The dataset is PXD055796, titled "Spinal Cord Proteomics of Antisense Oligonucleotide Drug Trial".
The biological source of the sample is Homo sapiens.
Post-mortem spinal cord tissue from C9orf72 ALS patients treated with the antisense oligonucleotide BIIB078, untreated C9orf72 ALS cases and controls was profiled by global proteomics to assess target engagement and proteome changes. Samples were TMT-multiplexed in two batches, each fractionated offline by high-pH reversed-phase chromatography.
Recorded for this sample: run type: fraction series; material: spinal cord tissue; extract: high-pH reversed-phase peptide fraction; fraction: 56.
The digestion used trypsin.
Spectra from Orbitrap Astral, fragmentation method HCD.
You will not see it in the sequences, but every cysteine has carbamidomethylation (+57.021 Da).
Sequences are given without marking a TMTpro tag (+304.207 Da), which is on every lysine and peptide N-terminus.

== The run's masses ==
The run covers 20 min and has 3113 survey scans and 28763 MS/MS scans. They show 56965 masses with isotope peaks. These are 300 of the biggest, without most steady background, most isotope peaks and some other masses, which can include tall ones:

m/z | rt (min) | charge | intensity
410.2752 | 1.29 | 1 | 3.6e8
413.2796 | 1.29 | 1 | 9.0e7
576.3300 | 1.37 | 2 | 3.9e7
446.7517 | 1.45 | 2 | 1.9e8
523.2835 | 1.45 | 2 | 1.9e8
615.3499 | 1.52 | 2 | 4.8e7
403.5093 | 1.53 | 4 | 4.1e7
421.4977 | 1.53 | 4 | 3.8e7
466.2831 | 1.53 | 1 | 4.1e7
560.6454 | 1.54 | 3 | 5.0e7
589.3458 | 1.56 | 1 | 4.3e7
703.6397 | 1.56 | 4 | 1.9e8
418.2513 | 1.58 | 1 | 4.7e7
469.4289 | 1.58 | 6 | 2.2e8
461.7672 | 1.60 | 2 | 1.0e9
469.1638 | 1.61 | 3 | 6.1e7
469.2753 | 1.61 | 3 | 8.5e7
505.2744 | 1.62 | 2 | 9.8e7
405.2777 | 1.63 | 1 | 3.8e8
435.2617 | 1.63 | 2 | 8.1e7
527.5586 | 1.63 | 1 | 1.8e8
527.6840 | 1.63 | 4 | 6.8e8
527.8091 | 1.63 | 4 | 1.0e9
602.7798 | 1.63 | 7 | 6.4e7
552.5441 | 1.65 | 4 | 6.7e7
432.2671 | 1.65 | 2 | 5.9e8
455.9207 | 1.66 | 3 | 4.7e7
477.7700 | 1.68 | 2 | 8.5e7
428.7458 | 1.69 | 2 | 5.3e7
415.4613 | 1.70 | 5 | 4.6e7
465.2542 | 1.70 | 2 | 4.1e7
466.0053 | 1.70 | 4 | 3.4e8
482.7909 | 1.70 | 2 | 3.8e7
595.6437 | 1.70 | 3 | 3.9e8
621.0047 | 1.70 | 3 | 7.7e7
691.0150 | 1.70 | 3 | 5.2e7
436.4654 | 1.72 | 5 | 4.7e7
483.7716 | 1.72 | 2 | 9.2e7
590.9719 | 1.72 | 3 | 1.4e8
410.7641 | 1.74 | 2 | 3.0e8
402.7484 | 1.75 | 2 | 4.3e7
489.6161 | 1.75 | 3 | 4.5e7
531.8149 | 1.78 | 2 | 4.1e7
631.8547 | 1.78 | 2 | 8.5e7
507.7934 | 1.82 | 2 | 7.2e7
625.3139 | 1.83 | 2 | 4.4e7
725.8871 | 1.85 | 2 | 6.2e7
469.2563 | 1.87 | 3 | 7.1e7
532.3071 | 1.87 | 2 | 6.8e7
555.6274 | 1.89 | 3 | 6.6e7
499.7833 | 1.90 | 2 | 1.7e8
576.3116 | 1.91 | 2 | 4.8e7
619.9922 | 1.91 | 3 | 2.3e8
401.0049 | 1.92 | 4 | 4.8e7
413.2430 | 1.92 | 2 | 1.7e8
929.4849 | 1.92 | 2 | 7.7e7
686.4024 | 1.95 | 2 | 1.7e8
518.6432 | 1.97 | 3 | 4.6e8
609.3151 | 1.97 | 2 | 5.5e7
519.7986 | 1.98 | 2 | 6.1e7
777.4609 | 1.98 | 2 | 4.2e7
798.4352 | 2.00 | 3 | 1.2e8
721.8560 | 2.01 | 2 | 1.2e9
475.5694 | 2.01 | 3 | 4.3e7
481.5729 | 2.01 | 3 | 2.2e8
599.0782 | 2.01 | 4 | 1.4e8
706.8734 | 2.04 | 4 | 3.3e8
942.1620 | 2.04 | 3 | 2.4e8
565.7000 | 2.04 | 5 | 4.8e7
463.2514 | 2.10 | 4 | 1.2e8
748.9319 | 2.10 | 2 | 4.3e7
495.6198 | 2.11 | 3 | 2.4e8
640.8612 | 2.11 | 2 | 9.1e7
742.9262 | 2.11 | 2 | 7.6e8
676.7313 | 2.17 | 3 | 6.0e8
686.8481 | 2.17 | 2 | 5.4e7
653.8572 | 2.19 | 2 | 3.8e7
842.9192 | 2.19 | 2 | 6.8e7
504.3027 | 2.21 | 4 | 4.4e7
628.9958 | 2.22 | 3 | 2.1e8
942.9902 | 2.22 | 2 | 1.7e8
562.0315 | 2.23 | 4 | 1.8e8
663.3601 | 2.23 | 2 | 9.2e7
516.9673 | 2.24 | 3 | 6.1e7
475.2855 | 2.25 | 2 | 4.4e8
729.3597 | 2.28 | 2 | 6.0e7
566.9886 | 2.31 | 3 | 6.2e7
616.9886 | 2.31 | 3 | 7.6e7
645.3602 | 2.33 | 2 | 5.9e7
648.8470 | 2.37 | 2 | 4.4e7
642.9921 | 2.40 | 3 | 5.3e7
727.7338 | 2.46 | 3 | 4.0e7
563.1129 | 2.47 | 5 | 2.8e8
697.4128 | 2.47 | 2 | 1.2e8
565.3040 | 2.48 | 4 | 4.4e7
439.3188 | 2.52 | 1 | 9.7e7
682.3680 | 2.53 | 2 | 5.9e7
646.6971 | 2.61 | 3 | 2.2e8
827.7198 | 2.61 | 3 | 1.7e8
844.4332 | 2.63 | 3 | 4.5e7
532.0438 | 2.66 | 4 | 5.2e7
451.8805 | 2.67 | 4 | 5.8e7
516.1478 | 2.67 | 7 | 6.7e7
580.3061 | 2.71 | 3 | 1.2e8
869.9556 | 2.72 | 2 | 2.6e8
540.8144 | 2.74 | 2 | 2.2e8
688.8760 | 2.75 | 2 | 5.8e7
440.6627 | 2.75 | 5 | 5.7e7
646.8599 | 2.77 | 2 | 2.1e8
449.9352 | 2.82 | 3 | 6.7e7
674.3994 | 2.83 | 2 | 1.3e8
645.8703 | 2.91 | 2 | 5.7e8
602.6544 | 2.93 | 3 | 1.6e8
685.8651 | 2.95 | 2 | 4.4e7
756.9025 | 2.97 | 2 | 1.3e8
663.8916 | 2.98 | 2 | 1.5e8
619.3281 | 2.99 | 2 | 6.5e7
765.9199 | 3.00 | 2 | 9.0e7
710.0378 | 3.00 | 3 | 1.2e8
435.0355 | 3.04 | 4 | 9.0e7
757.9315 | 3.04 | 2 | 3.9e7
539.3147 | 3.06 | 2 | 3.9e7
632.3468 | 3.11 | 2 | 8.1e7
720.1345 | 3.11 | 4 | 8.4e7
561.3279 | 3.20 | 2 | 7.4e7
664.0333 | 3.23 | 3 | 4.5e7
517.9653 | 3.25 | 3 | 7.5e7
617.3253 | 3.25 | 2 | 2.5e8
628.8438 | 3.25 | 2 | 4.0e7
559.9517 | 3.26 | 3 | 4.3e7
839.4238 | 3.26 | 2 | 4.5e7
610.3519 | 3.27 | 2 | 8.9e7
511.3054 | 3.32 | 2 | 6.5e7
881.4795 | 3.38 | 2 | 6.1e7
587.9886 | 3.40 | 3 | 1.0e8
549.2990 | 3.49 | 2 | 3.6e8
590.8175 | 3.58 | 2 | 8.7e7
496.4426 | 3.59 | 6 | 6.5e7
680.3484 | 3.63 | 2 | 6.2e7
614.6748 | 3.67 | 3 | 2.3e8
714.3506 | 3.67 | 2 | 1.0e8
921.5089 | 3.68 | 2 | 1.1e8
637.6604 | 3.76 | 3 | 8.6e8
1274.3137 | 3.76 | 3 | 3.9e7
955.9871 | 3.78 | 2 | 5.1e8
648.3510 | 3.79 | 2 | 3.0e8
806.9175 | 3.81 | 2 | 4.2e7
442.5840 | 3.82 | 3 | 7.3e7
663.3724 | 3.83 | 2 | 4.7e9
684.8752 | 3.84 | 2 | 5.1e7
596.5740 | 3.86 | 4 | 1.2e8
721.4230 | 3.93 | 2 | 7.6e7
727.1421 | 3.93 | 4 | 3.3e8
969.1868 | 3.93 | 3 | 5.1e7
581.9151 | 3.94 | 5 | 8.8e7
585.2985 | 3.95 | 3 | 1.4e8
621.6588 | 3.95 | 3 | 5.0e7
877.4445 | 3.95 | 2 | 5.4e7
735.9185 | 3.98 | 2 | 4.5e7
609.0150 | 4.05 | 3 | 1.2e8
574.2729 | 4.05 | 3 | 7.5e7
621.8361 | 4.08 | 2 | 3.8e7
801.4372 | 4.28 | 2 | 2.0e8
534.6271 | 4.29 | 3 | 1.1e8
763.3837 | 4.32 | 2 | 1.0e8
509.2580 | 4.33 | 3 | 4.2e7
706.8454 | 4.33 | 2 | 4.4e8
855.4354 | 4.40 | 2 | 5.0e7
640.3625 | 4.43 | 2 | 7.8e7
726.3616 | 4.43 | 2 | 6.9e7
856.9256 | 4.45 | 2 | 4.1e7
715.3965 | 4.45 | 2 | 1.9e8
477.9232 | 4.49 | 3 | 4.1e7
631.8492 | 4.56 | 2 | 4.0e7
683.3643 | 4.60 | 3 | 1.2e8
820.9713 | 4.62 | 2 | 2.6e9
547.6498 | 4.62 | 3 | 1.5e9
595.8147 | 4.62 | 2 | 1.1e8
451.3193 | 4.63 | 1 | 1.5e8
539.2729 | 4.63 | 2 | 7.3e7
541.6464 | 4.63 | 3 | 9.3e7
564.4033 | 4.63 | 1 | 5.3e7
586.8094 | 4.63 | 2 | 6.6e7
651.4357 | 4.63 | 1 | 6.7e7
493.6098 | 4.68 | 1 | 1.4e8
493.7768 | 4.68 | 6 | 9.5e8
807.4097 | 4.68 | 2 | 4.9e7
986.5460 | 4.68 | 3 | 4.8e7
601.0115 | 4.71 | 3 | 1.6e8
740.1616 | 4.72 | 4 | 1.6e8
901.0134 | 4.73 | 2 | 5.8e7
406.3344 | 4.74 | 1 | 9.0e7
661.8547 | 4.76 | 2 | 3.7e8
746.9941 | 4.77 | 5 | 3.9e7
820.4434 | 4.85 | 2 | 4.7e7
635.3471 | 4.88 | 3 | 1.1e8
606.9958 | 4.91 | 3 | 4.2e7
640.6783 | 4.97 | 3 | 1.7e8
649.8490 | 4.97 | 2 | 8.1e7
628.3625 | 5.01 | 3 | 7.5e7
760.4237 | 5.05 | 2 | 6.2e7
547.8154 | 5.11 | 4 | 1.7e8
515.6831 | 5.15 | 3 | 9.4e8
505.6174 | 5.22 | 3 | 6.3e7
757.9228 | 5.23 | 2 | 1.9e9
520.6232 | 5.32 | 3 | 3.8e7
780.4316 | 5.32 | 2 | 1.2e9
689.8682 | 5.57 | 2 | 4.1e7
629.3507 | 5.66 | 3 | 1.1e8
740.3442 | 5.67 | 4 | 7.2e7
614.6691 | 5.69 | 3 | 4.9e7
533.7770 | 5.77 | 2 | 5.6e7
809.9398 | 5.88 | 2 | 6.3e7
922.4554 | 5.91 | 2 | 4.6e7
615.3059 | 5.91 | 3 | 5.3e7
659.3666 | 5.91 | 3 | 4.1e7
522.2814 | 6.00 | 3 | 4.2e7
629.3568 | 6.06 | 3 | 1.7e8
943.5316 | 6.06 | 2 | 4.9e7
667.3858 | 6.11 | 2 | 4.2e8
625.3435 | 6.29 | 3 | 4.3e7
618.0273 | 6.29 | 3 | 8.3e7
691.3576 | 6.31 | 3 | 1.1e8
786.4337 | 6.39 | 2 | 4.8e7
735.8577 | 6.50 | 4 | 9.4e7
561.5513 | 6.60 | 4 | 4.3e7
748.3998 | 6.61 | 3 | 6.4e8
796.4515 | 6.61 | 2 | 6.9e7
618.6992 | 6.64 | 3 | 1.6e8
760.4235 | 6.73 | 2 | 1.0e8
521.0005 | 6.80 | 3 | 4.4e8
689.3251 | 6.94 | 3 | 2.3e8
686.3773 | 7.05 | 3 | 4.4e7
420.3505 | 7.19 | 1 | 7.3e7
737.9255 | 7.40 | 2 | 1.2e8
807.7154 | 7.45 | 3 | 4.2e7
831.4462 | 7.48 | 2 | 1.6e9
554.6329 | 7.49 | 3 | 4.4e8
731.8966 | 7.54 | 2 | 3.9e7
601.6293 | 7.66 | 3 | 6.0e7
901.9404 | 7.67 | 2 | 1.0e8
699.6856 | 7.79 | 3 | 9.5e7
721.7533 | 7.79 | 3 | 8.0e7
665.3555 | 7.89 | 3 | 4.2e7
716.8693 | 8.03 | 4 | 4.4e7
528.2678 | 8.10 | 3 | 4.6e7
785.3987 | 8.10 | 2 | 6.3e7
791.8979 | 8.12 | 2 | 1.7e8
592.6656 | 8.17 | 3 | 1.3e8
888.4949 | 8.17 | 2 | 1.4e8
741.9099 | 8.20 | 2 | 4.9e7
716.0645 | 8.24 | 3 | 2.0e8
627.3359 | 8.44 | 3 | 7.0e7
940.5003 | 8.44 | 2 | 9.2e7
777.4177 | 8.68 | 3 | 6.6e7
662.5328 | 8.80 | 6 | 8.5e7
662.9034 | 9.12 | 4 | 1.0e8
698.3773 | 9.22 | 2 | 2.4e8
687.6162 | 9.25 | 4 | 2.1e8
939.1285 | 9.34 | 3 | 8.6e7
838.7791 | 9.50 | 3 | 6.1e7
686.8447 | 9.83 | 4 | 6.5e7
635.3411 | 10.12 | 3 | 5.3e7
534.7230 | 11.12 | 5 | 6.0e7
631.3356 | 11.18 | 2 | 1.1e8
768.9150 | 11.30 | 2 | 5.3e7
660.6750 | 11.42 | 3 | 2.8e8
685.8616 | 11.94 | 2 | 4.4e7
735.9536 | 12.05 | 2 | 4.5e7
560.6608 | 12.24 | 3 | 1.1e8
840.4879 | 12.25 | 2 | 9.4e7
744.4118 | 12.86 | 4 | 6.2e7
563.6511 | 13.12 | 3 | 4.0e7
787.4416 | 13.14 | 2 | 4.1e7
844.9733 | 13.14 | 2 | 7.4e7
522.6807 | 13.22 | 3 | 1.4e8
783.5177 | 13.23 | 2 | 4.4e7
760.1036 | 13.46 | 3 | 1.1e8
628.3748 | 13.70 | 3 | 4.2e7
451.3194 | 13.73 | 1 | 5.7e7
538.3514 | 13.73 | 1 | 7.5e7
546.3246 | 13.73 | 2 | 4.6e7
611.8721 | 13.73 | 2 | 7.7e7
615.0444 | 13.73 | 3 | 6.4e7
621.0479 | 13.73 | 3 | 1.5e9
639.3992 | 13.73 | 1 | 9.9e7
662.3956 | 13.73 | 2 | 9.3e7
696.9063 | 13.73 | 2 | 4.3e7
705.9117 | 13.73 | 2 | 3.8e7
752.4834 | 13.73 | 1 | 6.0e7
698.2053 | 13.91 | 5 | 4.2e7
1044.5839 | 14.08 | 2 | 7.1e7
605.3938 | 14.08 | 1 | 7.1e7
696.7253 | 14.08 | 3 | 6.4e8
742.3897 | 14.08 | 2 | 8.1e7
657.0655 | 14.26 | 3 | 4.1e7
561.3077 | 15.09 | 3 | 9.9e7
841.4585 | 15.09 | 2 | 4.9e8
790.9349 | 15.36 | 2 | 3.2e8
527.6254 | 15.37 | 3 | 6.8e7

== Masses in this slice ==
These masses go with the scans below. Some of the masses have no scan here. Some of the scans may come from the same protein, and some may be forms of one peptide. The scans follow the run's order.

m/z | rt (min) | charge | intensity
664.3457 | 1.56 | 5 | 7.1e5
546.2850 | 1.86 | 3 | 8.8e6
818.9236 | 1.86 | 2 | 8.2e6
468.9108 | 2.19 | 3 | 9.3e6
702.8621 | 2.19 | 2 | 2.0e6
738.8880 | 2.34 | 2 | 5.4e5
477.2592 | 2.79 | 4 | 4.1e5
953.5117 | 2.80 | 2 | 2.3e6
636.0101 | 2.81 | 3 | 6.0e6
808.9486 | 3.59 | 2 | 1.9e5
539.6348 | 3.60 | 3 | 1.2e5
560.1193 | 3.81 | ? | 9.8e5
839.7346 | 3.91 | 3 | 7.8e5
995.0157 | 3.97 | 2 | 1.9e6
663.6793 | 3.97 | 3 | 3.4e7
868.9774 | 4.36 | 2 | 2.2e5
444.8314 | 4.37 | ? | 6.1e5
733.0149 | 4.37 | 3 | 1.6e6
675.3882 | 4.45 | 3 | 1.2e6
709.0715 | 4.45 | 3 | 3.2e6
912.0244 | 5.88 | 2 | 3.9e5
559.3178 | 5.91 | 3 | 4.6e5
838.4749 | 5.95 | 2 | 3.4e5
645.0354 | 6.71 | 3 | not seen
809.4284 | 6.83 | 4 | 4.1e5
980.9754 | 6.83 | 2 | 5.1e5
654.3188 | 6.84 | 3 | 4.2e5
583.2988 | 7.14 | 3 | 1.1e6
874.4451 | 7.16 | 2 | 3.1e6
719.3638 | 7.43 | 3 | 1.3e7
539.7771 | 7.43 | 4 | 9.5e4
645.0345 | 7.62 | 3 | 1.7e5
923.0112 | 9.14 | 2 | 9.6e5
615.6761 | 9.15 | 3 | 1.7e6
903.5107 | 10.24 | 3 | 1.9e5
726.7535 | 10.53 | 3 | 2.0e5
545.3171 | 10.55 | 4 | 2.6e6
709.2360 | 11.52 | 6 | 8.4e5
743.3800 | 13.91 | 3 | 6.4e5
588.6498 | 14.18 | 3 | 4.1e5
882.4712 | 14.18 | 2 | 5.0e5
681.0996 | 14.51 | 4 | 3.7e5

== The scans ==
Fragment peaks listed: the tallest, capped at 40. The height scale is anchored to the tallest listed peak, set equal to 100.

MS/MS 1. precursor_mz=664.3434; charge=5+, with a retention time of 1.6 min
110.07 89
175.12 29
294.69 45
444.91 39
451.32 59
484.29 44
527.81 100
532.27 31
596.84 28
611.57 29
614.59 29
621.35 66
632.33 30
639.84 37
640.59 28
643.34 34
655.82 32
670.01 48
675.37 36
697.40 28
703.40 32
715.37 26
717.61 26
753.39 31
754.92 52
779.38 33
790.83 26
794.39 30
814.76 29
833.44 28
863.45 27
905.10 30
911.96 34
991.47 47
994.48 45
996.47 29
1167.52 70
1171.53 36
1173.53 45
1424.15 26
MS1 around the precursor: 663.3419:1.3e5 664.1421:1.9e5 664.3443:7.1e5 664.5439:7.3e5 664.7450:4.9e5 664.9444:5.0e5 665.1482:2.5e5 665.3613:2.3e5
Peak identities: 527.81 (b4^2); 110.07 (immonium H); 451.32 (y1); 754.92 (y7^2); 294.69 (y2^2); 484.29 (b3^2); 639.84 (b6^2); 675.37 (b7^2); 911.96 (y10-NH3^2); 703.40 (y3); 697.40 (y6^2)
Peptide call: KDDSHSAEDSEDEKEDHK
Assignment confidence: firm, 99%
From: Nuclear ubiquitous casein and cyclin-dependent kinase substrate 1 (NUCKS1, Q9H1E3)

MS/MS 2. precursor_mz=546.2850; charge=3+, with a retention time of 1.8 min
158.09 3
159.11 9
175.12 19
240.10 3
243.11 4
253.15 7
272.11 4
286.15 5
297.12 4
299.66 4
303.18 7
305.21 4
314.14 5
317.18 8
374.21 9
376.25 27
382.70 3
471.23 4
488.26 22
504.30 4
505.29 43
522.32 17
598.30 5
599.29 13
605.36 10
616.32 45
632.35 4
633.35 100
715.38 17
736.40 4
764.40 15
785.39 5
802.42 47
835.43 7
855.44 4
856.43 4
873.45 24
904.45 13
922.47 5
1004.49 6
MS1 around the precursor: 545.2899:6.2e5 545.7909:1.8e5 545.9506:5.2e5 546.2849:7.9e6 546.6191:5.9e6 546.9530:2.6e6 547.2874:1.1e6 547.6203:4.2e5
Peak identities: 633.35 (b3); 802.42 (y7); 616.32 (y5); 505.29 (b2); 376.25 (b1); 873.45 (y8); 488.26 (y4); 175.12 (y1); 715.38 (y6); 764.40 (b4); 599.29 (y5-NH3); 904.45 (b6-H2O); 605.36 (a3); 374.21 (y3); 835.43 (b5); 303.18 (y2); 1004.49 (y9); 922.47 (b6); 286.15 (y2-NH3); 314.14 (internal QNA); 785.39 (y7-NH3); 855.44 (y8-H2O); 736.40 (a4); 471.23 (y4-NH3); 856.43 (y8-NH3); 305.21 (intact tag); 243.11 (internal QN); 158.09 (y1-NH3)
Peptide call: AEQMASVQNAQR
Assignment confidence: firm, 99%
From: Tight junction protein 2 (TJP2, Q9UDY2)

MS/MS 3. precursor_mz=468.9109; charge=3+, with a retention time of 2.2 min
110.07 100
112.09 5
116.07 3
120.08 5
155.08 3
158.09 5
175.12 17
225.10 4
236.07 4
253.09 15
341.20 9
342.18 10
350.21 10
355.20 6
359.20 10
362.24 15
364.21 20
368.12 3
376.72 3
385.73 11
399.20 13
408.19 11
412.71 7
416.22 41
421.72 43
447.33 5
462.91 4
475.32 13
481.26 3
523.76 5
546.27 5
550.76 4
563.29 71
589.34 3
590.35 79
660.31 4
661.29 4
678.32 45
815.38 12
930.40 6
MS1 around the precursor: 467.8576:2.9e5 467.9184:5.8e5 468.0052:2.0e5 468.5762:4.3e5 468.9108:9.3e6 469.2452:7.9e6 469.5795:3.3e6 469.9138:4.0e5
Peak identities: 110.07 (immonium H); 590.35 (b3); 563.29 (y5); 678.32 (y6); 421.72 (b5^2); 416.22 (y4); 364.21 (b4^2); 175.12 (y1); 362.24 (b1); 253.09 (internal DH); 475.32 (b2); 399.20 (y4-NH3); 815.38 (y7); 408.19 (y7^2); 359.20 (y3); 342.18 (y3-NH3); 412.71 (b5-H2O^2); 930.40 (y8); 355.20 (b4-H2O^2); 447.33 (a2); 523.76 (b7^2); 158.09 (y1-NH3); 546.27 (y5-NH3); 112.09 (immonium R-NH3); 120.08 (immonium F); 661.29 (y6-NH3); 225.10 (internal DH-CO); 462.91 (prec-H2O^3); 660.31 (y6-H2O); 368.12 (internal DHD); 155.08 (internal GP)
Peptide call: GLDHDFGPSR
Assignment confidence: firm, 99%
From: Tight junction protein 2 (TJP2, Q9UDY2)

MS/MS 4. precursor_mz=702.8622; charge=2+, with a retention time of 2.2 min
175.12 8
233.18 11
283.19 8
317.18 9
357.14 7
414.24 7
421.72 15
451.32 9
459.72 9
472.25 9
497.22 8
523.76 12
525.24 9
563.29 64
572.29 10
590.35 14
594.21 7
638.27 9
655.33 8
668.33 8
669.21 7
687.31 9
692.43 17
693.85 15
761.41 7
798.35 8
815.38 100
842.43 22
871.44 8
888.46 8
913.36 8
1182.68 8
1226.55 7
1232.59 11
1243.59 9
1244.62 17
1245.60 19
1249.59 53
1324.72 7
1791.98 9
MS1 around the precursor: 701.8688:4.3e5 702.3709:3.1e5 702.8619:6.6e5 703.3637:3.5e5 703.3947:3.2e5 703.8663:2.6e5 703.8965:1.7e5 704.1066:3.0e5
Same neutral mass as scan 3, in a different charge state and at about the same time. Recurring here: that scan's b3, b5^2, b7^2, y1, y5 and y7.
Peak identities: 815.38 (y7); 563.29 (y5); 842.43 (b5); 421.72 (b5^2); 590.35 (b3); 523.76 (b7^2); 572.29 (b8^2); 798.35 (y7-NH3); 175.12 (y1)
Peptide call: GLDHDFGPSR
Assignment confidence: good, 95%
From: Tight junction protein 2 (TJP2, Q9UDY2)

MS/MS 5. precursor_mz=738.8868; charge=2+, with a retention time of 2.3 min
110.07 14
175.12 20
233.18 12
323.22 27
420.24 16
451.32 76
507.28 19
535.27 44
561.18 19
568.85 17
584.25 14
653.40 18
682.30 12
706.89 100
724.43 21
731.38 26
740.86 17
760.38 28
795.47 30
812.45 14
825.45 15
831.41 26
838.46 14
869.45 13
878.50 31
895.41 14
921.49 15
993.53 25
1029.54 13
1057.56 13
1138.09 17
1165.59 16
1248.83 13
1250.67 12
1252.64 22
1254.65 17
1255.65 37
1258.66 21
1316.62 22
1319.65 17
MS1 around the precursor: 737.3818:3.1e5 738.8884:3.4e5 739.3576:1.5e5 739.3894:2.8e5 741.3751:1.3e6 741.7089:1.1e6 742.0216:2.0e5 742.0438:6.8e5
Peak identities: 706.89 (prec-CH4SO^2); 451.32 (y1); 535.27 (b2); 878.50 (y6-CH4SO); 795.47 (y5); 760.38 (b5-CH4SO); 831.41 (b6-CH4SO); 993.53 (y7-CH4SO); 724.43 (y4); 507.28 (a2); 653.40 (y3); 420.24 (b1); 895.41 (b6); 682.30 (b3)
Peptide call: DDM[Oxidation]AAAMK
Assignment confidence: firm, 99%
From: 14-3-3 protein gamma (YWHAG, P61981) (or a close relative)

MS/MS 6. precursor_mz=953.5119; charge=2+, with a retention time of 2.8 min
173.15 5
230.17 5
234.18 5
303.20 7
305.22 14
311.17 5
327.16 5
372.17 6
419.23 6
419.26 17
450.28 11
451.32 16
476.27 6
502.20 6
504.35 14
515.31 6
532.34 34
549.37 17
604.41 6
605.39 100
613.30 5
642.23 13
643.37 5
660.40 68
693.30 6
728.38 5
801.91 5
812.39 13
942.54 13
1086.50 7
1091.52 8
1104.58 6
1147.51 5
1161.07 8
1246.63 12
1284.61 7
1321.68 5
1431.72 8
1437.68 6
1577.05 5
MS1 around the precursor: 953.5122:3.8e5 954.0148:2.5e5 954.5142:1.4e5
Peak identities: 605.39 (y3); 660.40 (b3); 532.34 (b2); 419.26 (b1); 451.32 (y1); 305.22 (intact tag); 504.35 (a2); 642.23 (internal PQGDED); 942.54 (b6); 1246.63 (y9); 1284.61 (b9-NH3); 1437.68 (b11-H2O); 515.31 (b2-NH3); 643.37 (b3-NH3)
Peptide call: NLQPQGDEDPGK
Assignment confidence: firm, 99%
From: TBC1 domain family member 9B (TBC1D9B, Q66K14)

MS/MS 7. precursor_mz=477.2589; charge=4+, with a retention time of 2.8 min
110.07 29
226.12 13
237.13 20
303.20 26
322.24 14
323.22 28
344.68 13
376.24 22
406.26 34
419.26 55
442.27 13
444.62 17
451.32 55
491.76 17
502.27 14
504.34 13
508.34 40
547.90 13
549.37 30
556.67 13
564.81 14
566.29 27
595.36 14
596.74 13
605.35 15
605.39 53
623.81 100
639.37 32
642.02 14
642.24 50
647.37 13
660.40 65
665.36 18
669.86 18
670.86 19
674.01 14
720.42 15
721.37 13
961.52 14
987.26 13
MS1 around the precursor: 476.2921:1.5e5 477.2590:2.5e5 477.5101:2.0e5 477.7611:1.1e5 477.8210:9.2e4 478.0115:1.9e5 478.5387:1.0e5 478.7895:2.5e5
The same neutral mass as scan 6, in a different charge state and at about the same time. Shared peaks include scan 6's b1, b3, y1 and y3.
Peak identities: 623.81 (y9^2); 660.40 (b3); 419.26 (b1); 451.32 (y1); 605.39 (y3); 642.24 (internal PQGDED); 508.34 (y2); 303.20 (y3^2); 720.42 (y4); 226.12 (internal QP); 504.34 (a2)
Peptide call: NLQPQGDEDPGK
Assignment confidence: firm, 99%
From: TBC1 domain family member 9B (TBC1D9B, Q66K14)

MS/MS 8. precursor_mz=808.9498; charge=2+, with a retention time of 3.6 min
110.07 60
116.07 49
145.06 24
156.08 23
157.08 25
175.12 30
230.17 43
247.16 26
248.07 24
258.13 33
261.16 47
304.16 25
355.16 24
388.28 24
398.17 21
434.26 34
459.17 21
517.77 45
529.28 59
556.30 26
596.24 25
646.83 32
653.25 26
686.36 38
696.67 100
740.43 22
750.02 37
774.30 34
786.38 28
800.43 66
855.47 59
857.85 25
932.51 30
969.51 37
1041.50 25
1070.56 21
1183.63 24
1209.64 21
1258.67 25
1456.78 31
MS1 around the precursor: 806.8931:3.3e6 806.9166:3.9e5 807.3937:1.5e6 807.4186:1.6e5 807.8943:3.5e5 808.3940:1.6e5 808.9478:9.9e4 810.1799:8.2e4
Peak identities: 800.43 (prec-NH3^2); 855.47 (y7); 529.28 (y4); 969.51 (y8); 434.26 (b1); 175.12 (y1); 304.16 (y2); 1183.63 (y10); 355.16 (internal PQE); 1070.56 (y9)
Peptide call: EITNQVVPQER
Assignment confidence: firm, 99%
From: E3 ubiquitin-protein ligase RNF216 (RNF216, Q9NWF9)

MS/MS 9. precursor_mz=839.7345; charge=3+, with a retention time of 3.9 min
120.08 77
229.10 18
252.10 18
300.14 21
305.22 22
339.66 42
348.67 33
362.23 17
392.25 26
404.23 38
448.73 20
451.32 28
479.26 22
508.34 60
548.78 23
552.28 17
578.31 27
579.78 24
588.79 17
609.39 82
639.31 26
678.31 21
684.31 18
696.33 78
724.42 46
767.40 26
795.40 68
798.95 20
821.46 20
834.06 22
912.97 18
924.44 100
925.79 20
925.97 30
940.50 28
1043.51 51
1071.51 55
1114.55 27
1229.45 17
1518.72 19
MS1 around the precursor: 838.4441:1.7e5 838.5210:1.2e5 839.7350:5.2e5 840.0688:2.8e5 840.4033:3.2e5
Peak identities: 924.44 (b6); 609.39 (y3); 696.33 (b4); 120.08 (immonium F); 795.40 (b5); 508.34 (y2); 1071.51 (b7); 1043.51 (a7); 724.42 (y4); 404.23 (y5-H2O^2); 940.50 (y6); 451.32 (y1); 1114.55 (y8); 392.25 (b1); 639.31 (b3); 548.78 (y8-H2O^2); 834.06 (prec-NH3^3); 305.22 (intact tag); 678.31 (b4-H2O); 552.28 (b2)
Peptide call: SCSGVEFSTSGSSN[Deamidated]TDTGK
Assignment confidence: good, 90%
From: Non-selective voltage-gated ion channel VDAC2 (VDAC2, P45880)

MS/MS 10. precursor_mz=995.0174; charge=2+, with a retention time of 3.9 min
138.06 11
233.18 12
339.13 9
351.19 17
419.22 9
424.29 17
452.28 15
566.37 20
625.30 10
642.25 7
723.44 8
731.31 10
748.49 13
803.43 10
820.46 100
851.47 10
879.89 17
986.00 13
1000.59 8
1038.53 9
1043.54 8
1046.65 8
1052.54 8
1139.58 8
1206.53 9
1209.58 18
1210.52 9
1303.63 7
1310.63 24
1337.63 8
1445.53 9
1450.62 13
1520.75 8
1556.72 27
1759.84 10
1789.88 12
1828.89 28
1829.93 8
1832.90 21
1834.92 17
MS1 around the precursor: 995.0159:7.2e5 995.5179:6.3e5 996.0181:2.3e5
Peak identities: 820.46 (b4); 1209.58 (b7); 424.29 (a1); 452.28 (b1); 986.00 (prec-H2O^2); 803.43 (b4-NH3); 1038.53 (y6)
Peptide call: FRPDMEEEEAK
Assignment confidence: good, 90%
From: Proteasome subunit beta type-7 (PSMB7, Q99436)

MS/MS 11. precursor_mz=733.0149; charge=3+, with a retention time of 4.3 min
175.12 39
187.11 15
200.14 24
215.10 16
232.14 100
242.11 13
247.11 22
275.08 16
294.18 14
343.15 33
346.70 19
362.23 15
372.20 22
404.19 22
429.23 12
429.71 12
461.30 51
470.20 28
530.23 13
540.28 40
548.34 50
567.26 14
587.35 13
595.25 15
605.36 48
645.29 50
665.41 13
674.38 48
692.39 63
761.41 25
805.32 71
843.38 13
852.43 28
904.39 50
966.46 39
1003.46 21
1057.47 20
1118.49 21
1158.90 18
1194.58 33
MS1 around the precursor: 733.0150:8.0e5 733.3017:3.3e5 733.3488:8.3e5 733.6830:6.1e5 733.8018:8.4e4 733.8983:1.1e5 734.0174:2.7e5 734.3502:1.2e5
Peak identities: none made
Peptide call: none found

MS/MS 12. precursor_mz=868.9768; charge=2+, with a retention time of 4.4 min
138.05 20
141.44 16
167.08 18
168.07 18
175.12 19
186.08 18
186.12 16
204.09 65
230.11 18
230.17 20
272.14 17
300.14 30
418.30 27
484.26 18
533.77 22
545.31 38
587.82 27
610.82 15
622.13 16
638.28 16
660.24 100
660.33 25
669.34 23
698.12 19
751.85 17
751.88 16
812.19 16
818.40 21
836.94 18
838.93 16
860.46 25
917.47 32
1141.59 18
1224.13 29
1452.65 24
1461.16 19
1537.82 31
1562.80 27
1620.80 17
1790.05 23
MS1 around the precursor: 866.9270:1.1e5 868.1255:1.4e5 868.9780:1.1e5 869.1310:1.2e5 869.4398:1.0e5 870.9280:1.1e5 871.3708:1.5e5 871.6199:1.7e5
Peak identities: 545.31 (y5); 917.47 (y9); 587.82 (b9-NH3^2); 660.33 (y6); 818.40 (y8); 175.12 (y1)
Peptide call: SRLASVSADAEVAR isolated at M+1
Assignment confidence: fair, 65%
From: Microtubule-associated protein 2 (MAP2, P11137), if the peptide is right

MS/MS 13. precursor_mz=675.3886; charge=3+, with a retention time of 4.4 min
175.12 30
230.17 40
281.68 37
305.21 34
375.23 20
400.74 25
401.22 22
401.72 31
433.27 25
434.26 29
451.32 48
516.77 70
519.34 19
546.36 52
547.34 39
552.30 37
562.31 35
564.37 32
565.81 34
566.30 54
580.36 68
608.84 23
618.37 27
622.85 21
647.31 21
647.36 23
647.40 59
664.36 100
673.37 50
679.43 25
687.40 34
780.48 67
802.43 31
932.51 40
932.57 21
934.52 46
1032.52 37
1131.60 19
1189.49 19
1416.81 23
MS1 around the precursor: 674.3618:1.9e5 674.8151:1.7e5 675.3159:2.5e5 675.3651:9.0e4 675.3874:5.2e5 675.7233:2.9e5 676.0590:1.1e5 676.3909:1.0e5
Peak identities: 664.36 (b9-H2O^2); 516.77 (b6^2); 580.36 (y2); 780.48 (y4); 566.30 (b7^2); 673.37 (b9^2); 451.32 (y1); 281.68 (y2-H2O^2); 1032.52 (b6); 305.21 (intact tag); 802.43 (b4); 401.72 (b4^2); 679.43 (y3); 622.85 (b8^2); 1131.60 (b7)
Peptide call: REPDTEVITVEK
Assignment confidence: firm, 99%
From: Bcl-2-like protein 13 (BCL2L13, Q9BXK5)

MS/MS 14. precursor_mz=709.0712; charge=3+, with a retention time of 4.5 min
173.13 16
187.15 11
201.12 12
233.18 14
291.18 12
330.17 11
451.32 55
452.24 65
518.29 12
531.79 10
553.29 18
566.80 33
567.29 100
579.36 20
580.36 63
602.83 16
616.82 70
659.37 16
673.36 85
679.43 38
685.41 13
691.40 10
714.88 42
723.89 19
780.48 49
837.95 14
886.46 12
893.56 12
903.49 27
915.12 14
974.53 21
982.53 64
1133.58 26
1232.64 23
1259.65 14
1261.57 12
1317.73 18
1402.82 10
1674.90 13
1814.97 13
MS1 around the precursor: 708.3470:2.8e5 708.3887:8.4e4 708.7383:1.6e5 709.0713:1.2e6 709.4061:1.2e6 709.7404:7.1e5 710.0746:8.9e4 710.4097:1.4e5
Against scan 13, the neutral mass is about 101.05 Da heavier. The two peak together, so the shorter may have broken off the longer in the ion source. Shared peaks include scan 13's y1, y2, y3 and y4. Shifted by that mass, divided by the ion's charge: scan 13's b4 to 903.49 (b5 here), b4^2 to 452.24 (b5^2 here), b6 to 1133.58 (b7 here), b6^2 to 567.29 (b7^2 here), b7 to 1232.64 (b8 here).
Peak identities: 567.29 (b7^2); 673.36 (b9^2); 616.82 (b8^2); 452.24 (b5^2); 580.36 (y2); 451.32 (y1); 780.48 (y4); 714.88 (b10-H2O^2); 679.43 (y3); 903.49 (b5); 1133.58 (b7); 1232.64 (b8); 723.89 (b10^2); 173.13 (internal TV-CO); 837.95 (b12^2); 1674.90 (b12); 886.46 (b5-NH3); 893.56 (y5); 201.12 (internal TV); 330.17 (internal TEV); 691.40 (b3)
Peptide call: TREPDTEVITVEK
Assignment confidence: firm, 99%
From: Bcl-2-like protein 13 (BCL2L13, Q9BXK5)

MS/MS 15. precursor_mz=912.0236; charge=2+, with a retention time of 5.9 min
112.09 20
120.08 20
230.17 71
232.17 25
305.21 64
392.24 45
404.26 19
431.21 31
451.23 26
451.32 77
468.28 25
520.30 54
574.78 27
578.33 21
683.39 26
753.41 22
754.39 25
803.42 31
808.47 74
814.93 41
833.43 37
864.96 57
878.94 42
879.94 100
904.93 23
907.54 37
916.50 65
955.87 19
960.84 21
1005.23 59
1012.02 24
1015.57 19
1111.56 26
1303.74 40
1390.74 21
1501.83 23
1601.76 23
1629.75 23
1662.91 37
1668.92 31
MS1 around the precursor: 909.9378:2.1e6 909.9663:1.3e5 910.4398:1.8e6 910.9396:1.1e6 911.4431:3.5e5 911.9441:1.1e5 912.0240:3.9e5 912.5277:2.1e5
Peak identities: 451.32 (y1); 808.47 (y4); 916.50 (b6); 305.21 (intact tag); 520.30 (b2); 392.24 (b1); 1303.74 (y9); 907.54 (y5); 803.42 (b5); 1015.57 (b7)
Peptide call: SQGPEIVEVEK
Assignment confidence: firm, 99%
From: Macrophage mannose receptor 1 (MRC1, P22897)

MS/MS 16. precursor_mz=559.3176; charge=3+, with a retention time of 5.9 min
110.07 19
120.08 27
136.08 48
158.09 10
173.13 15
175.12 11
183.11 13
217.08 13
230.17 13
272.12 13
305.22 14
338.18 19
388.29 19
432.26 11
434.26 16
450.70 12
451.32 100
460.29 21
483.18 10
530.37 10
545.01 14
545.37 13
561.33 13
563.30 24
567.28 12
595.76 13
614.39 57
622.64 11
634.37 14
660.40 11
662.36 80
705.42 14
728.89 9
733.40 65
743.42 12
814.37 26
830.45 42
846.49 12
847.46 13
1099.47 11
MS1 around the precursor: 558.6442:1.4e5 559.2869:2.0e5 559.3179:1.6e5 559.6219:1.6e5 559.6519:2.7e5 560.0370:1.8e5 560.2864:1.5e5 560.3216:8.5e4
Peak identities: 451.32 (y1); 662.36 (b3); 733.40 (b4); 614.39 (y2); 136.08 (immonium Y); 830.45 (y4); 563.30 (b2); 434.26 (b1); 634.37 (a3); 305.22 (intact tag); 217.08 (internal SE); 743.42 (y3); 846.49 (b5)
Peptide call: EEVALSEYK
Assignment confidence: firm, 99%
From: Microtubule-associated protein 2 (MAP2, P11137)

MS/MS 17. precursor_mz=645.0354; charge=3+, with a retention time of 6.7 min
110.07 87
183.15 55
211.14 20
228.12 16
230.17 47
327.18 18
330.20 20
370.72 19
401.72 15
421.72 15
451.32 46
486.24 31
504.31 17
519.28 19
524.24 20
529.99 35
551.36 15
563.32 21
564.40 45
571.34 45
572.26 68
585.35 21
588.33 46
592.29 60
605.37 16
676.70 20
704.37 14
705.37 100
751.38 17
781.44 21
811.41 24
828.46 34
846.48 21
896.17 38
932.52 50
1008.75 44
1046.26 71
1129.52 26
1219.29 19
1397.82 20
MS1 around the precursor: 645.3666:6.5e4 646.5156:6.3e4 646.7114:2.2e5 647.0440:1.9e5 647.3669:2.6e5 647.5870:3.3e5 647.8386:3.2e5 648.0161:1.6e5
Peak identities: 705.37 (b4); 110.07 (immonium H); 572.26 (b8^2); 592.29 (b3); 451.32 (y1); 564.40 (y2); 486.24 (b6^2); 421.72 (b5^2)
Peptide call: DGN[Deamidated]LHEGDIILK
Assignment confidence: good, 95%
From: Tight junction protein 2 (TJP2, Q9UDY2)

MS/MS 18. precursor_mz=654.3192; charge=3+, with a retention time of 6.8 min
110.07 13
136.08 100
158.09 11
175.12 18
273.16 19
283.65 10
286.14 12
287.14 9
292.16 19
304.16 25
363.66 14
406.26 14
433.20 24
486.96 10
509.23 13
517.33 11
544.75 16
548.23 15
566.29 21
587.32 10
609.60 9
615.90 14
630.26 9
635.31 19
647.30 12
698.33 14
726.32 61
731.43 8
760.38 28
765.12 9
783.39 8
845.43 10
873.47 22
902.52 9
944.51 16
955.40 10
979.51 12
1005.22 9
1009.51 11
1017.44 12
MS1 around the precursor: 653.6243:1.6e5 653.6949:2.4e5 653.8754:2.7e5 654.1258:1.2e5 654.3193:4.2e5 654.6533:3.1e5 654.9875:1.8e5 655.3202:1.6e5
Peak identities: 136.08 (immonium Y); 726.32 (b3); 760.38 (y6); 304.16 (y2); 433.20 (y3); 873.47 (y7); 566.29 (b2); 175.12 (y1); 944.51 (y8); 548.23 (y4); 698.33 (y11^2); 406.26 (b1); 1017.44 (b5); 647.30 (y5); 158.09 (y1-NH3); 287.14 (y2-NH3)
Peptide call: TCCYQALLVDEER
Assignment confidence: firm, 99%
From: Semaphorin-3B (SEMA3B, Q13214)

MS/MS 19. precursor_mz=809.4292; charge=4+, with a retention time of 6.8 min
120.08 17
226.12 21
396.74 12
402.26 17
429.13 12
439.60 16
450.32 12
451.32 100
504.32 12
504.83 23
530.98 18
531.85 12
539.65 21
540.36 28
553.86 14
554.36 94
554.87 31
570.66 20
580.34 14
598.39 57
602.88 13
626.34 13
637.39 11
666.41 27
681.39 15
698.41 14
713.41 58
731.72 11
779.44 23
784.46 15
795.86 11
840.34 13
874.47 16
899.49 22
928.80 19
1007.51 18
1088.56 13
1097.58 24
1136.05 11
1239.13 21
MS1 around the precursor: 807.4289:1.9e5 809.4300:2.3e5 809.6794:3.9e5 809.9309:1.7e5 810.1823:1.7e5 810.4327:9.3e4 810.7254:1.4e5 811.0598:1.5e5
Peak identities: 451.32 (y1); 554.36 (b4^2); 713.41 (y3); 598.39 (y2); 504.83 (b3^2); 899.49 (y5); 226.12 (internal PQ); 928.80 (b19^3); 530.98 (b8^3); 120.08 (immonium F); 402.26 (b5^3); 784.46 (y4); 602.88 (b5^2)
Peptide call: KR[Deamidated]NVPQEESLEDSDVDADFK
Assignment confidence: fair, 70%
Other possibilities: KRN[Deamidated]VPQEESLEDSDVDADFK - speculative, 20%
From: Importin subunit alpha-4 (KPNA3, O00505)

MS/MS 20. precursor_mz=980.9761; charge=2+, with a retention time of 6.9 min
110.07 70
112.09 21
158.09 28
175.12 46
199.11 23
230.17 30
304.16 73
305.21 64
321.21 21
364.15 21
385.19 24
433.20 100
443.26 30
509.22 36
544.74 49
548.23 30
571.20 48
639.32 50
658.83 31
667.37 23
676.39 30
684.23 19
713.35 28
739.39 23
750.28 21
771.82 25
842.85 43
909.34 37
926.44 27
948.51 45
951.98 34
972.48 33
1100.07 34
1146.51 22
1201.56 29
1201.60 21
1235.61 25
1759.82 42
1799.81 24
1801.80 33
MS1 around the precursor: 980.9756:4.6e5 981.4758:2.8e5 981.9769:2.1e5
The same neutral mass as scan 18, in a different charge state and at about the same time. Shared peaks include that scan's y1, y2, y3 and y4.
Peak identities: 433.20 (y3); 304.16 (y2); 305.21 (intact tag); 175.12 (y1); 548.23 (y4); 1201.56 (b7); 158.09 (y1-NH3); 1235.61 (y10); 112.09 (immonium R-NH3)
Peptide call: TCCYQALLVDEER
Assignment confidence: firm, 99%
From: Semaphorin-3B (SEMA3B, Q13214)

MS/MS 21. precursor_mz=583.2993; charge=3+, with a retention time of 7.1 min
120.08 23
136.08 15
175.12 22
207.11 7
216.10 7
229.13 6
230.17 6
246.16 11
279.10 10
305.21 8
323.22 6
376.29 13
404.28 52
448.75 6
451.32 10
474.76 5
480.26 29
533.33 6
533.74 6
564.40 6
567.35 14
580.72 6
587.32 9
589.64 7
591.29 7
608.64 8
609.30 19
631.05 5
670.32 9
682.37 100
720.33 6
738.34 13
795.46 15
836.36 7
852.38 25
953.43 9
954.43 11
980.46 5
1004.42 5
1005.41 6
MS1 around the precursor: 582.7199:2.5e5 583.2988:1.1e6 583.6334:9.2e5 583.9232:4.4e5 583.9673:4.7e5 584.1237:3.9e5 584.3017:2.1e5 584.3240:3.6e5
Peak identities: 682.37 (b3); 404.28 (b1); 480.26 (y4); 852.38 (y7); 120.08 (immonium F); 175.12 (y1); 609.30 (y5); 136.08 (immonium Y); 795.46 (b4); 567.35 (b2); 376.29 (a1); 738.34 (y6); 246.16 (y2); 954.43 (y8 iso1); 279.10 (internal YD); 953.43 (y8); 305.21 (intact tag); 216.10 (internal TN); 591.29 (y5-H2O); 229.13 (y2-NH3); 720.33 (y6-H2O)
Peptide call: VYDITNEESFAR
Assignment confidence: firm, 99%
From: Ras-related protein Rab-5A (RAB5A, P20339)

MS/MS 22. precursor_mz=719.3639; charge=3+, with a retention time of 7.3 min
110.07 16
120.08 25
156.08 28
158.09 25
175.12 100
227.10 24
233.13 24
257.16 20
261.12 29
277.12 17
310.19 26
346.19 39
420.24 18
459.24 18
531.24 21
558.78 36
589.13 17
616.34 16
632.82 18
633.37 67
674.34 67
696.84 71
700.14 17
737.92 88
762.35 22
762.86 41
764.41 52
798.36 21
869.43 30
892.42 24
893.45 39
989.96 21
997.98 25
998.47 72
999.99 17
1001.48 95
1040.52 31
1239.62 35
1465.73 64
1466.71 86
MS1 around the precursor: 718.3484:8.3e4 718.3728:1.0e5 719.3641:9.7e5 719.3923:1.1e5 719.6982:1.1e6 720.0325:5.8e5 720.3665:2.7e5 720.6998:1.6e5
Peak identities: 175.12 (y1); 696.84 (b9^2); 633.37 (y5); 674.34 (b3-NH3); 764.41 (y6); 893.45 (y7); 346.19 (b3^2); 558.78 (b7^2); 1239.62 (y10); 1040.52 (y8); 261.12 (internal PY); 120.08 (immonium F); 158.09 (y1-NH3); 233.13 (internal PY-CO); 227.10 (internal PE); 892.42 (b12^2); 762.35 (b10^2); 257.16 (y2-NH3); 420.24 (b1); 459.24 (b5^2); 277.12 (internal FE); 616.34 (y5-NH3)
Peptide call: DRDPEAQFEMPYVVR
Assignment confidence: firm, 99%
From: Protein arginine N-methyltransferase 5 (PRMT5, O14744)

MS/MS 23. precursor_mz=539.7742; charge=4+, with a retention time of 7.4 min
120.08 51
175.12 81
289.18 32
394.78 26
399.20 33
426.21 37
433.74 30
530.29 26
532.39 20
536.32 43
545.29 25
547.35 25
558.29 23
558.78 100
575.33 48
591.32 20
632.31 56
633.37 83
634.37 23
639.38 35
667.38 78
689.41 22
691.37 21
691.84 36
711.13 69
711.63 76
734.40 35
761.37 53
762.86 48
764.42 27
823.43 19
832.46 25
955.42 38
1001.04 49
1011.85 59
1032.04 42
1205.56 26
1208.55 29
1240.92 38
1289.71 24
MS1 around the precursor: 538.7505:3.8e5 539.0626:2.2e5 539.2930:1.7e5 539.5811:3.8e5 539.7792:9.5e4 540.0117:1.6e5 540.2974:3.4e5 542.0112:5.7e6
Same neutral mass as scan 22, at another charge and at about the same time. Recurring here: that scan's b7^2, y1, y5 and y6.
Peak identities: 558.78 (b7^2); 633.37 (y5); 175.12 (y1); 632.31 (b8^2); 120.08 (immonium F); 536.32 (y4); 764.42 (y6); 691.37 (b3)
Peptide call: DRDPEAQFEMPYVVR
Assignment confidence: firm, 99%
From: Protein arginine N-methyltransferase 5 (PRMT5, O14744)

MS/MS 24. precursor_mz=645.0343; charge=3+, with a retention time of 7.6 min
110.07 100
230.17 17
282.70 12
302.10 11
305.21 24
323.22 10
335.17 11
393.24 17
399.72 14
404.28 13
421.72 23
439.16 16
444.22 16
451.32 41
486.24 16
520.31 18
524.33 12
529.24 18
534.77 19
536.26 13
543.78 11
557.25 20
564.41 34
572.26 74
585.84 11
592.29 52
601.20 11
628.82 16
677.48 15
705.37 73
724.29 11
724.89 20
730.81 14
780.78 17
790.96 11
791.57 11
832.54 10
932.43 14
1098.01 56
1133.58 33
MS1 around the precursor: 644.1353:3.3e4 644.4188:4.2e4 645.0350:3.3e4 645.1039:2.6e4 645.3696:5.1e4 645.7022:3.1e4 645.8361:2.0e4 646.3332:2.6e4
The same precursor as scan 17. The peaks in common include that scan's b3, b4, b5^2, b6^2, b8^2, y1 and y2.
Peak identities: 110.07 (immonium H); 572.26 (b8^2); 705.37 (b4); 592.29 (b3); 451.32 (y1); 564.41 (y2); 305.21 (intact tag); 421.72 (b5^2); 486.24 (b6^2); 439.16 (internal HEGD); 677.48 (y3); 282.70 (y2^2)
Peptide call: DGN[Deamidated]LHEGDIILK
Assignment confidence: good, 95%
From: Tight junction protein 2 (TJP2, Q9UDY2)

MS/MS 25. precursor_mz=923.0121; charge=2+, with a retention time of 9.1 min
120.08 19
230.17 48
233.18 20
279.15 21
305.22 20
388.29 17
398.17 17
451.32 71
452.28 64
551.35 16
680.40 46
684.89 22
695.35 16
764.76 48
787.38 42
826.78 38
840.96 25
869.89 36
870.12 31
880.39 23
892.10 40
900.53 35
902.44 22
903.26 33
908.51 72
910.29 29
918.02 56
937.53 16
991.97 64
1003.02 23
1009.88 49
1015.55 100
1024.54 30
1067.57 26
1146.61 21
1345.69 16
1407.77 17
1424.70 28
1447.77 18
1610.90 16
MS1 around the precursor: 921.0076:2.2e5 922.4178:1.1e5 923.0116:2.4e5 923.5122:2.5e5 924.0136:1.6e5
Peak identities: 908.51 (b5); 451.32 (y1); 452.28 (b1); 680.40 (b3); 305.22 (intact tag); 120.08 (immonium F); 937.53 (y5); 551.35 (b2)
Peptide call: FVELDEEEVK
Assignment confidence: firm, 99%
From: Bcl-2-like protein 13 (BCL2L13, Q9BXK5)

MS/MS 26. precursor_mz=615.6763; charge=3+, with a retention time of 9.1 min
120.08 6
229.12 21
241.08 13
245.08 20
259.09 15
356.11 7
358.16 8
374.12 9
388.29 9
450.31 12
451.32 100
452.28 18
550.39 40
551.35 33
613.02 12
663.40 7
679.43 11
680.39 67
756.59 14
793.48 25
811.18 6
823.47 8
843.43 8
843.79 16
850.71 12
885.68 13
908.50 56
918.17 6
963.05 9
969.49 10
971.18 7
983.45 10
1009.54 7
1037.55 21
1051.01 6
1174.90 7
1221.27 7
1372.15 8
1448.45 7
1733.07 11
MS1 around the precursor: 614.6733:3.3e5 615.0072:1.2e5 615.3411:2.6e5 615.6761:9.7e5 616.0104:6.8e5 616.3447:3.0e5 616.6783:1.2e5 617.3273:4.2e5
Same neutral mass as scan 25, at another charge and at about the same time. The peaks in common include scan 25's b1, b2, b3, b5 and y1.
Peak identities: 451.32 (y1); 680.39 (b3); 908.50 (b5); 550.39 (y2); 551.35 (b2); 793.48 (b4); 1037.55 (b6); 229.12 (internal VE); 245.08 (internal DE); 452.28 (b1); 259.09 (internal EE); 241.08 (internal EE-H2O); 679.43 (y3); 374.12 (internal DEE); 358.16 (internal ELD); 356.11 (internal DEE-H2O); 1009.54 (a6); 120.08 (immonium F)
Peptide call: FVELDEEEVK
Assignment confidence: firm, 99%
From: Bcl-2-like protein 13 (BCL2L13, Q9BXK5)

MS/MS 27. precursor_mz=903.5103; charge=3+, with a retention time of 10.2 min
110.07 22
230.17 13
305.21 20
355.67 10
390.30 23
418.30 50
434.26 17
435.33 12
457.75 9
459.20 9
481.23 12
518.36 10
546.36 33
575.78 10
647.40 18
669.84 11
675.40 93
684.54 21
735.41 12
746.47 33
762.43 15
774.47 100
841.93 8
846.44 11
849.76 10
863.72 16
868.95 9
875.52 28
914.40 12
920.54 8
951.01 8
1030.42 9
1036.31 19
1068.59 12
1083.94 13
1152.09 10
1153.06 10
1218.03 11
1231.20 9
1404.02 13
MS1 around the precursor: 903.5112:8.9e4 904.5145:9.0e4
Peak identities: none made
Peptide call: unidentified

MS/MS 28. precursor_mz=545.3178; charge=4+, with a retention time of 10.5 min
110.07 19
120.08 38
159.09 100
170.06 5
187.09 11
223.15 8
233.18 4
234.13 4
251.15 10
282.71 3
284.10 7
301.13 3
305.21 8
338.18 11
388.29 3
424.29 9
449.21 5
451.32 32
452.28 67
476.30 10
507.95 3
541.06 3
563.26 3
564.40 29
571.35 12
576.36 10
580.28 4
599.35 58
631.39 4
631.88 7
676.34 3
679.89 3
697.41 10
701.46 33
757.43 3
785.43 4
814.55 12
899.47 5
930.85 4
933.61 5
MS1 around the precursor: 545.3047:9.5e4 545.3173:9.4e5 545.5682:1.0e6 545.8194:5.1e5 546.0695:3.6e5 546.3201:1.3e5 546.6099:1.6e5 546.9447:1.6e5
Peak identities: 159.09 (immonium W); 452.28 (b1); 599.35 (b2); 120.08 (immonium F); 701.46 (y3); 451.32 (y1); 564.40 (y2); 110.07 (immonium H); 571.35 (a2); 814.55 (y4); 338.18 (internal SLH); 576.36 (y7^2); 251.15 (internal LH); 476.30 (y5^2); 697.41 (y9^2); 424.29 (a1); 223.15 (internal LH-CO); 305.21 (intact tag); 631.88 (y8-NH3^2); 899.47 (b4); 785.43 (b3); 631.39 (y8-H2O^2); 282.71 (y2^2); 541.06 (prec-NH3^4); 301.13 (internal WN); 757.43 (a3)
Peptide call: FFWNQSLHLHLK
Assignment confidence: firm, 99%
From: Synaptojanin-1 (SYNJ1, O43426)

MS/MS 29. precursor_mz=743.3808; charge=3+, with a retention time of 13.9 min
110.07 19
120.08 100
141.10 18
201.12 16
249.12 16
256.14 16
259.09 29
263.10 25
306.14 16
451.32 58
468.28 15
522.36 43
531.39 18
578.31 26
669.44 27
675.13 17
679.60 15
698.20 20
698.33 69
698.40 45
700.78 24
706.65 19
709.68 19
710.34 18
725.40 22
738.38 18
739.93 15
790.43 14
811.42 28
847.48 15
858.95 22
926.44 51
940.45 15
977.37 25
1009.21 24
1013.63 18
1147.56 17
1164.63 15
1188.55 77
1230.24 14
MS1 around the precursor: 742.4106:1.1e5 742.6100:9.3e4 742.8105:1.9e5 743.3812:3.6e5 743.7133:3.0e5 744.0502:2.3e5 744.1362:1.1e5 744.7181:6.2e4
Peak identities: 120.08 (immonium F); 1188.55 (b7); 698.33 (b3); 451.32 (y1); 926.44 (b5); 522.36 (y2); 259.09 (internal EE); 811.42 (b4); 669.44 (y3); 578.31 (y7^2); 263.10 (internal DF); 468.28 (b1)
Peptide call: YDDIDFDIEEFAK
Assignment confidence: firm, 99%
From: Cytosolic non-specific dipeptidase (CNDP2, Q96KP4)

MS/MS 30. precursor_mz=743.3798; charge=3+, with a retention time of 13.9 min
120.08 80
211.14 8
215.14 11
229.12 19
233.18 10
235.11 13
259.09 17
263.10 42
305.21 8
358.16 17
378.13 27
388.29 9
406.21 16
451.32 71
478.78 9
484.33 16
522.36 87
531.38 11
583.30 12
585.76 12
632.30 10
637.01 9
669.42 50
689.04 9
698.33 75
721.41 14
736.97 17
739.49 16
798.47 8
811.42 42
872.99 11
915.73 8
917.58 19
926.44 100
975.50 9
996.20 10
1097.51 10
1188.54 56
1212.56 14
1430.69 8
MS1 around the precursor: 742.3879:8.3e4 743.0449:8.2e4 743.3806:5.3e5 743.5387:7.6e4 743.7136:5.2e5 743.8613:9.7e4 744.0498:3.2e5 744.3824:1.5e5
Same precursor as scan 29 and at about the same time. The peaks in common include that scan's b3, b4, b5, b7, y1, y2 and y3.
Peak identities: 926.44 (b5); 522.36 (y2); 120.08 (immonium F); 698.33 (b3); 451.32 (y1); 1188.54 (b7); 669.42 (y3); 263.10 (internal DF); 811.42 (b4); 378.13 (internal DFD); 229.12 (internal DI); 358.16 (internal DIE); 259.09 (internal EE); 235.11 (internal DF-CO); 583.30 (b2); 798.47 (y4); 305.21 (intact tag)
Peptide call: YDDIDFDIEEFAK
Assignment confidence: firm, 99%
From: Cytosolic non-specific dipeptidase (CNDP2, Q96KP4)

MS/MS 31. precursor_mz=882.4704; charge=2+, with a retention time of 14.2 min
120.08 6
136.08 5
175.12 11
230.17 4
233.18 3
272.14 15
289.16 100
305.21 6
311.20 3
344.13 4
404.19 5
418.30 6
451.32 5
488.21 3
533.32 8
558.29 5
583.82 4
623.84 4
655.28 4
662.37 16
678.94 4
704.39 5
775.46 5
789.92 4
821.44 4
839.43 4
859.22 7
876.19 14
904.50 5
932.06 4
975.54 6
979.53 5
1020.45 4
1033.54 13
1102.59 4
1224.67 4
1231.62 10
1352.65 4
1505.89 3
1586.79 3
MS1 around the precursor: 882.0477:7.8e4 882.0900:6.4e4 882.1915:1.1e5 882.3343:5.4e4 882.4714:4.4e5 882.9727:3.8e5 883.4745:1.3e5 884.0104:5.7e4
Peak identities: 289.16 (y2); 662.37 (b3); 272.14 (y2-NH3); 1033.54 (b6); 175.12 (y1); 1231.62 (y10); 533.32 (b2); 418.30 (b1); 305.21 (intact tag); 404.19 (y3); 904.50 (b5); 775.46 (b4); 1102.59 (y9); 488.21 (y4-NH3)
Peptide call: LDELEELLTN[Deamidated]NR
Assignment confidence: firm, 99%
From: NADH dehydrogenase [ubiquinone] iron-sulfur protein 2, mitochondrial (NDUFS2, O75306)

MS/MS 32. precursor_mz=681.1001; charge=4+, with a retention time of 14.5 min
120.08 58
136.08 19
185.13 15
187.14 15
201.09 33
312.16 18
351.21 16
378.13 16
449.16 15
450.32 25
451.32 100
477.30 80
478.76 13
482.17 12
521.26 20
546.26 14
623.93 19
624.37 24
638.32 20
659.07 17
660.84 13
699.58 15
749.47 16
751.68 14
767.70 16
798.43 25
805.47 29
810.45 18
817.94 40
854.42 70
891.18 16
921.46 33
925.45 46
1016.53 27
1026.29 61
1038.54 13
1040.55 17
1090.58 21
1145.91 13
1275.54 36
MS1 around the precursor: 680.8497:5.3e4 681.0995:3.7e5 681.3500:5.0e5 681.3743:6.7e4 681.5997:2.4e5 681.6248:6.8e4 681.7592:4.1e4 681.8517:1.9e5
Peak identities: 451.32 (y1); 477.30 (b2); 854.42 (b5); 120.08 (immonium F); 925.45 (b6); 201.09 (internal AE); 798.43 (y4); 624.37 (b3); 521.26 (y6^2); 136.08 (immonium Y); 351.21 (y3^2); 378.13 (internal FDD); 449.16 (internal AFDD); 185.13 (internal AI); 1038.54 (b7)
Peptide call: TAFDDAIAELDTLNED[Dehydrated]SYK
Assignment confidence: tentative, 40%
Other possibilities: TAFDDAIAELDTLNEDS[Dehydrated]YK - tentative, 40%
From: 14-3-3 protein gamma (YWHAG, P61981), if the peptide is right

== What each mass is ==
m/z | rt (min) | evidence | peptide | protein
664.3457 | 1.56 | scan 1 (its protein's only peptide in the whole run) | KDDSHSAEDSEDEKEDHK | NUCKS1 (rests on one peptide)
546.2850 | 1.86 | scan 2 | AEQMASVQNAQR | TJP2
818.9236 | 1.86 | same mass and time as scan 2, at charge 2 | AEQMASVQNAQR | TJP2
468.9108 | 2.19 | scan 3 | GLDHDFGPSR | TJP2
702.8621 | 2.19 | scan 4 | GLDHDFGPSR | TJP2
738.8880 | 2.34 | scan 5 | DDM[Oxidation]AAAMK | YWHAG (or a close relative)
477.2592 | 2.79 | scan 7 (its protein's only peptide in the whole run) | NLQPQGDEDPGK | TBC1D9B (rests on one peptide)
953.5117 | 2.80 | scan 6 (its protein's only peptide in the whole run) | NLQPQGDEDPGK | TBC1D9B (rests on one peptide)
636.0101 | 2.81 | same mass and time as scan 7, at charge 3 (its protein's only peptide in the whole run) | NLQPQGDEDPGK | TBC1D9B (rests on one peptide)
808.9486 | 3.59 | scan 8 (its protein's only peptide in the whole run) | EITNQVVPQER | RNF216 (rests on one peptide)
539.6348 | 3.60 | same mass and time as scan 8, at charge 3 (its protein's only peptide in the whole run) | EITNQVVPQER | RNF216 (rests on one peptide)
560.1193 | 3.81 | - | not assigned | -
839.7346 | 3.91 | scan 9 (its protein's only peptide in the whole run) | SCSGVEFSTSGSSN[Deamidated]TDTGK | VDAC2 (rests on one peptide)
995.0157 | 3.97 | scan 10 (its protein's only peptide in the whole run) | FRPDMEEEEAK | PSMB7 (rests on one peptide)
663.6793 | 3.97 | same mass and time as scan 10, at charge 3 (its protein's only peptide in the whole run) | FRPDMEEEEAK | PSMB7 (rests on one peptide)
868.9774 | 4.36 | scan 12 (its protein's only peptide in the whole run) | SRLASVSADAEVAR isolated at M+1 (uncertain) | MAP2, if the peptide is right (rests on one peptide)
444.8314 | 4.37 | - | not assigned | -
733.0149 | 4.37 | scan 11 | not assigned | -
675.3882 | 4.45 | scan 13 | REPDTEVITVEK | BCL2L13
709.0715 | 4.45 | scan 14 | TREPDTEVITVEK | BCL2L13
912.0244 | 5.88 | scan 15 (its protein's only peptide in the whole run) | SQGPEIVEVEK | MRC1 (rests on one peptide)
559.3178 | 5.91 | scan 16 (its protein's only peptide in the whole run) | EEVALSEYK | MAP2 (rests on one peptide)
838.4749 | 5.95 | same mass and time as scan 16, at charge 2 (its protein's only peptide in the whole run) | EEVALSEYK | MAP2 (rests on one peptide)
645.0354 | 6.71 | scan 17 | DGN[Deamidated]LHEGDIILK | TJP2
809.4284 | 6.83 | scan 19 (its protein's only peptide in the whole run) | KR[Deamidated]NVPQEESLEDSDVDADFK (site uncertain) | KPNA3 (rests on one peptide)
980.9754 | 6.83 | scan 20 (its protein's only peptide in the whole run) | TCCYQALLVDEER | SEMA3B (rests on one peptide)
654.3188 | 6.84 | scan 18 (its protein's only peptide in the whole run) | TCCYQALLVDEER | SEMA3B (rests on one peptide)
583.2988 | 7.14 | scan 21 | VYDITNEESFAR | RAB5A
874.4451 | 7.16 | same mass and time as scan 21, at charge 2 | VYDITNEESFAR | RAB5A
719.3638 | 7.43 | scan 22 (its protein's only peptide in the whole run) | DRDPEAQFEMPYVVR | PRMT5 (rests on one peptide)
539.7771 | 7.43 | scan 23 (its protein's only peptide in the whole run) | DRDPEAQFEMPYVVR | PRMT5 (rests on one peptide)
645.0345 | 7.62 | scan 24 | DGN[Deamidated]LHEGDIILK | TJP2
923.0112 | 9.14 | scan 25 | FVELDEEEVK | BCL2L13
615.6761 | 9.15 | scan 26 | FVELDEEEVK | BCL2L13
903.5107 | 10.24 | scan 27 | not assigned | -
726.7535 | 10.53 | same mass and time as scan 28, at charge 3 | FFWNQSLHLHLK | SYNJ1
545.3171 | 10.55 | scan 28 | FFWNQSLHLHLK | SYNJ1
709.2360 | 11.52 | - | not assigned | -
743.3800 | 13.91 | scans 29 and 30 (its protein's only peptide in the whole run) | YDDIDFDIEEFAK | CNDP2 (rests on one peptide)
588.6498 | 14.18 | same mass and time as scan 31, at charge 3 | LDELEELLTN[Deamidated]NR | NDUFS2
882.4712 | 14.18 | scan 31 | LDELEELLTN[Deamidated]NR | NDUFS2
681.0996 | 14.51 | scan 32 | TAFDDAIAELDTLNED[Dehydrated]SYK (only a guess) | YWHAG, if the peptide is right

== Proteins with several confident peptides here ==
- Scans 2, 3, 4, 17 and 24: 3 peptides of Tight junction protein 2 (TJP2, Q9UDY2). These scans cover residues 224-233, 341-352 and 665-676 of its 1190 residues.
- Scans 13, 14, 25 and 26: 3 peptides of Bcl-2-like protein 13 (BCL2L13, Q9BXK5). These scans cover residues 357-369 and 377-386 of its 485 residues.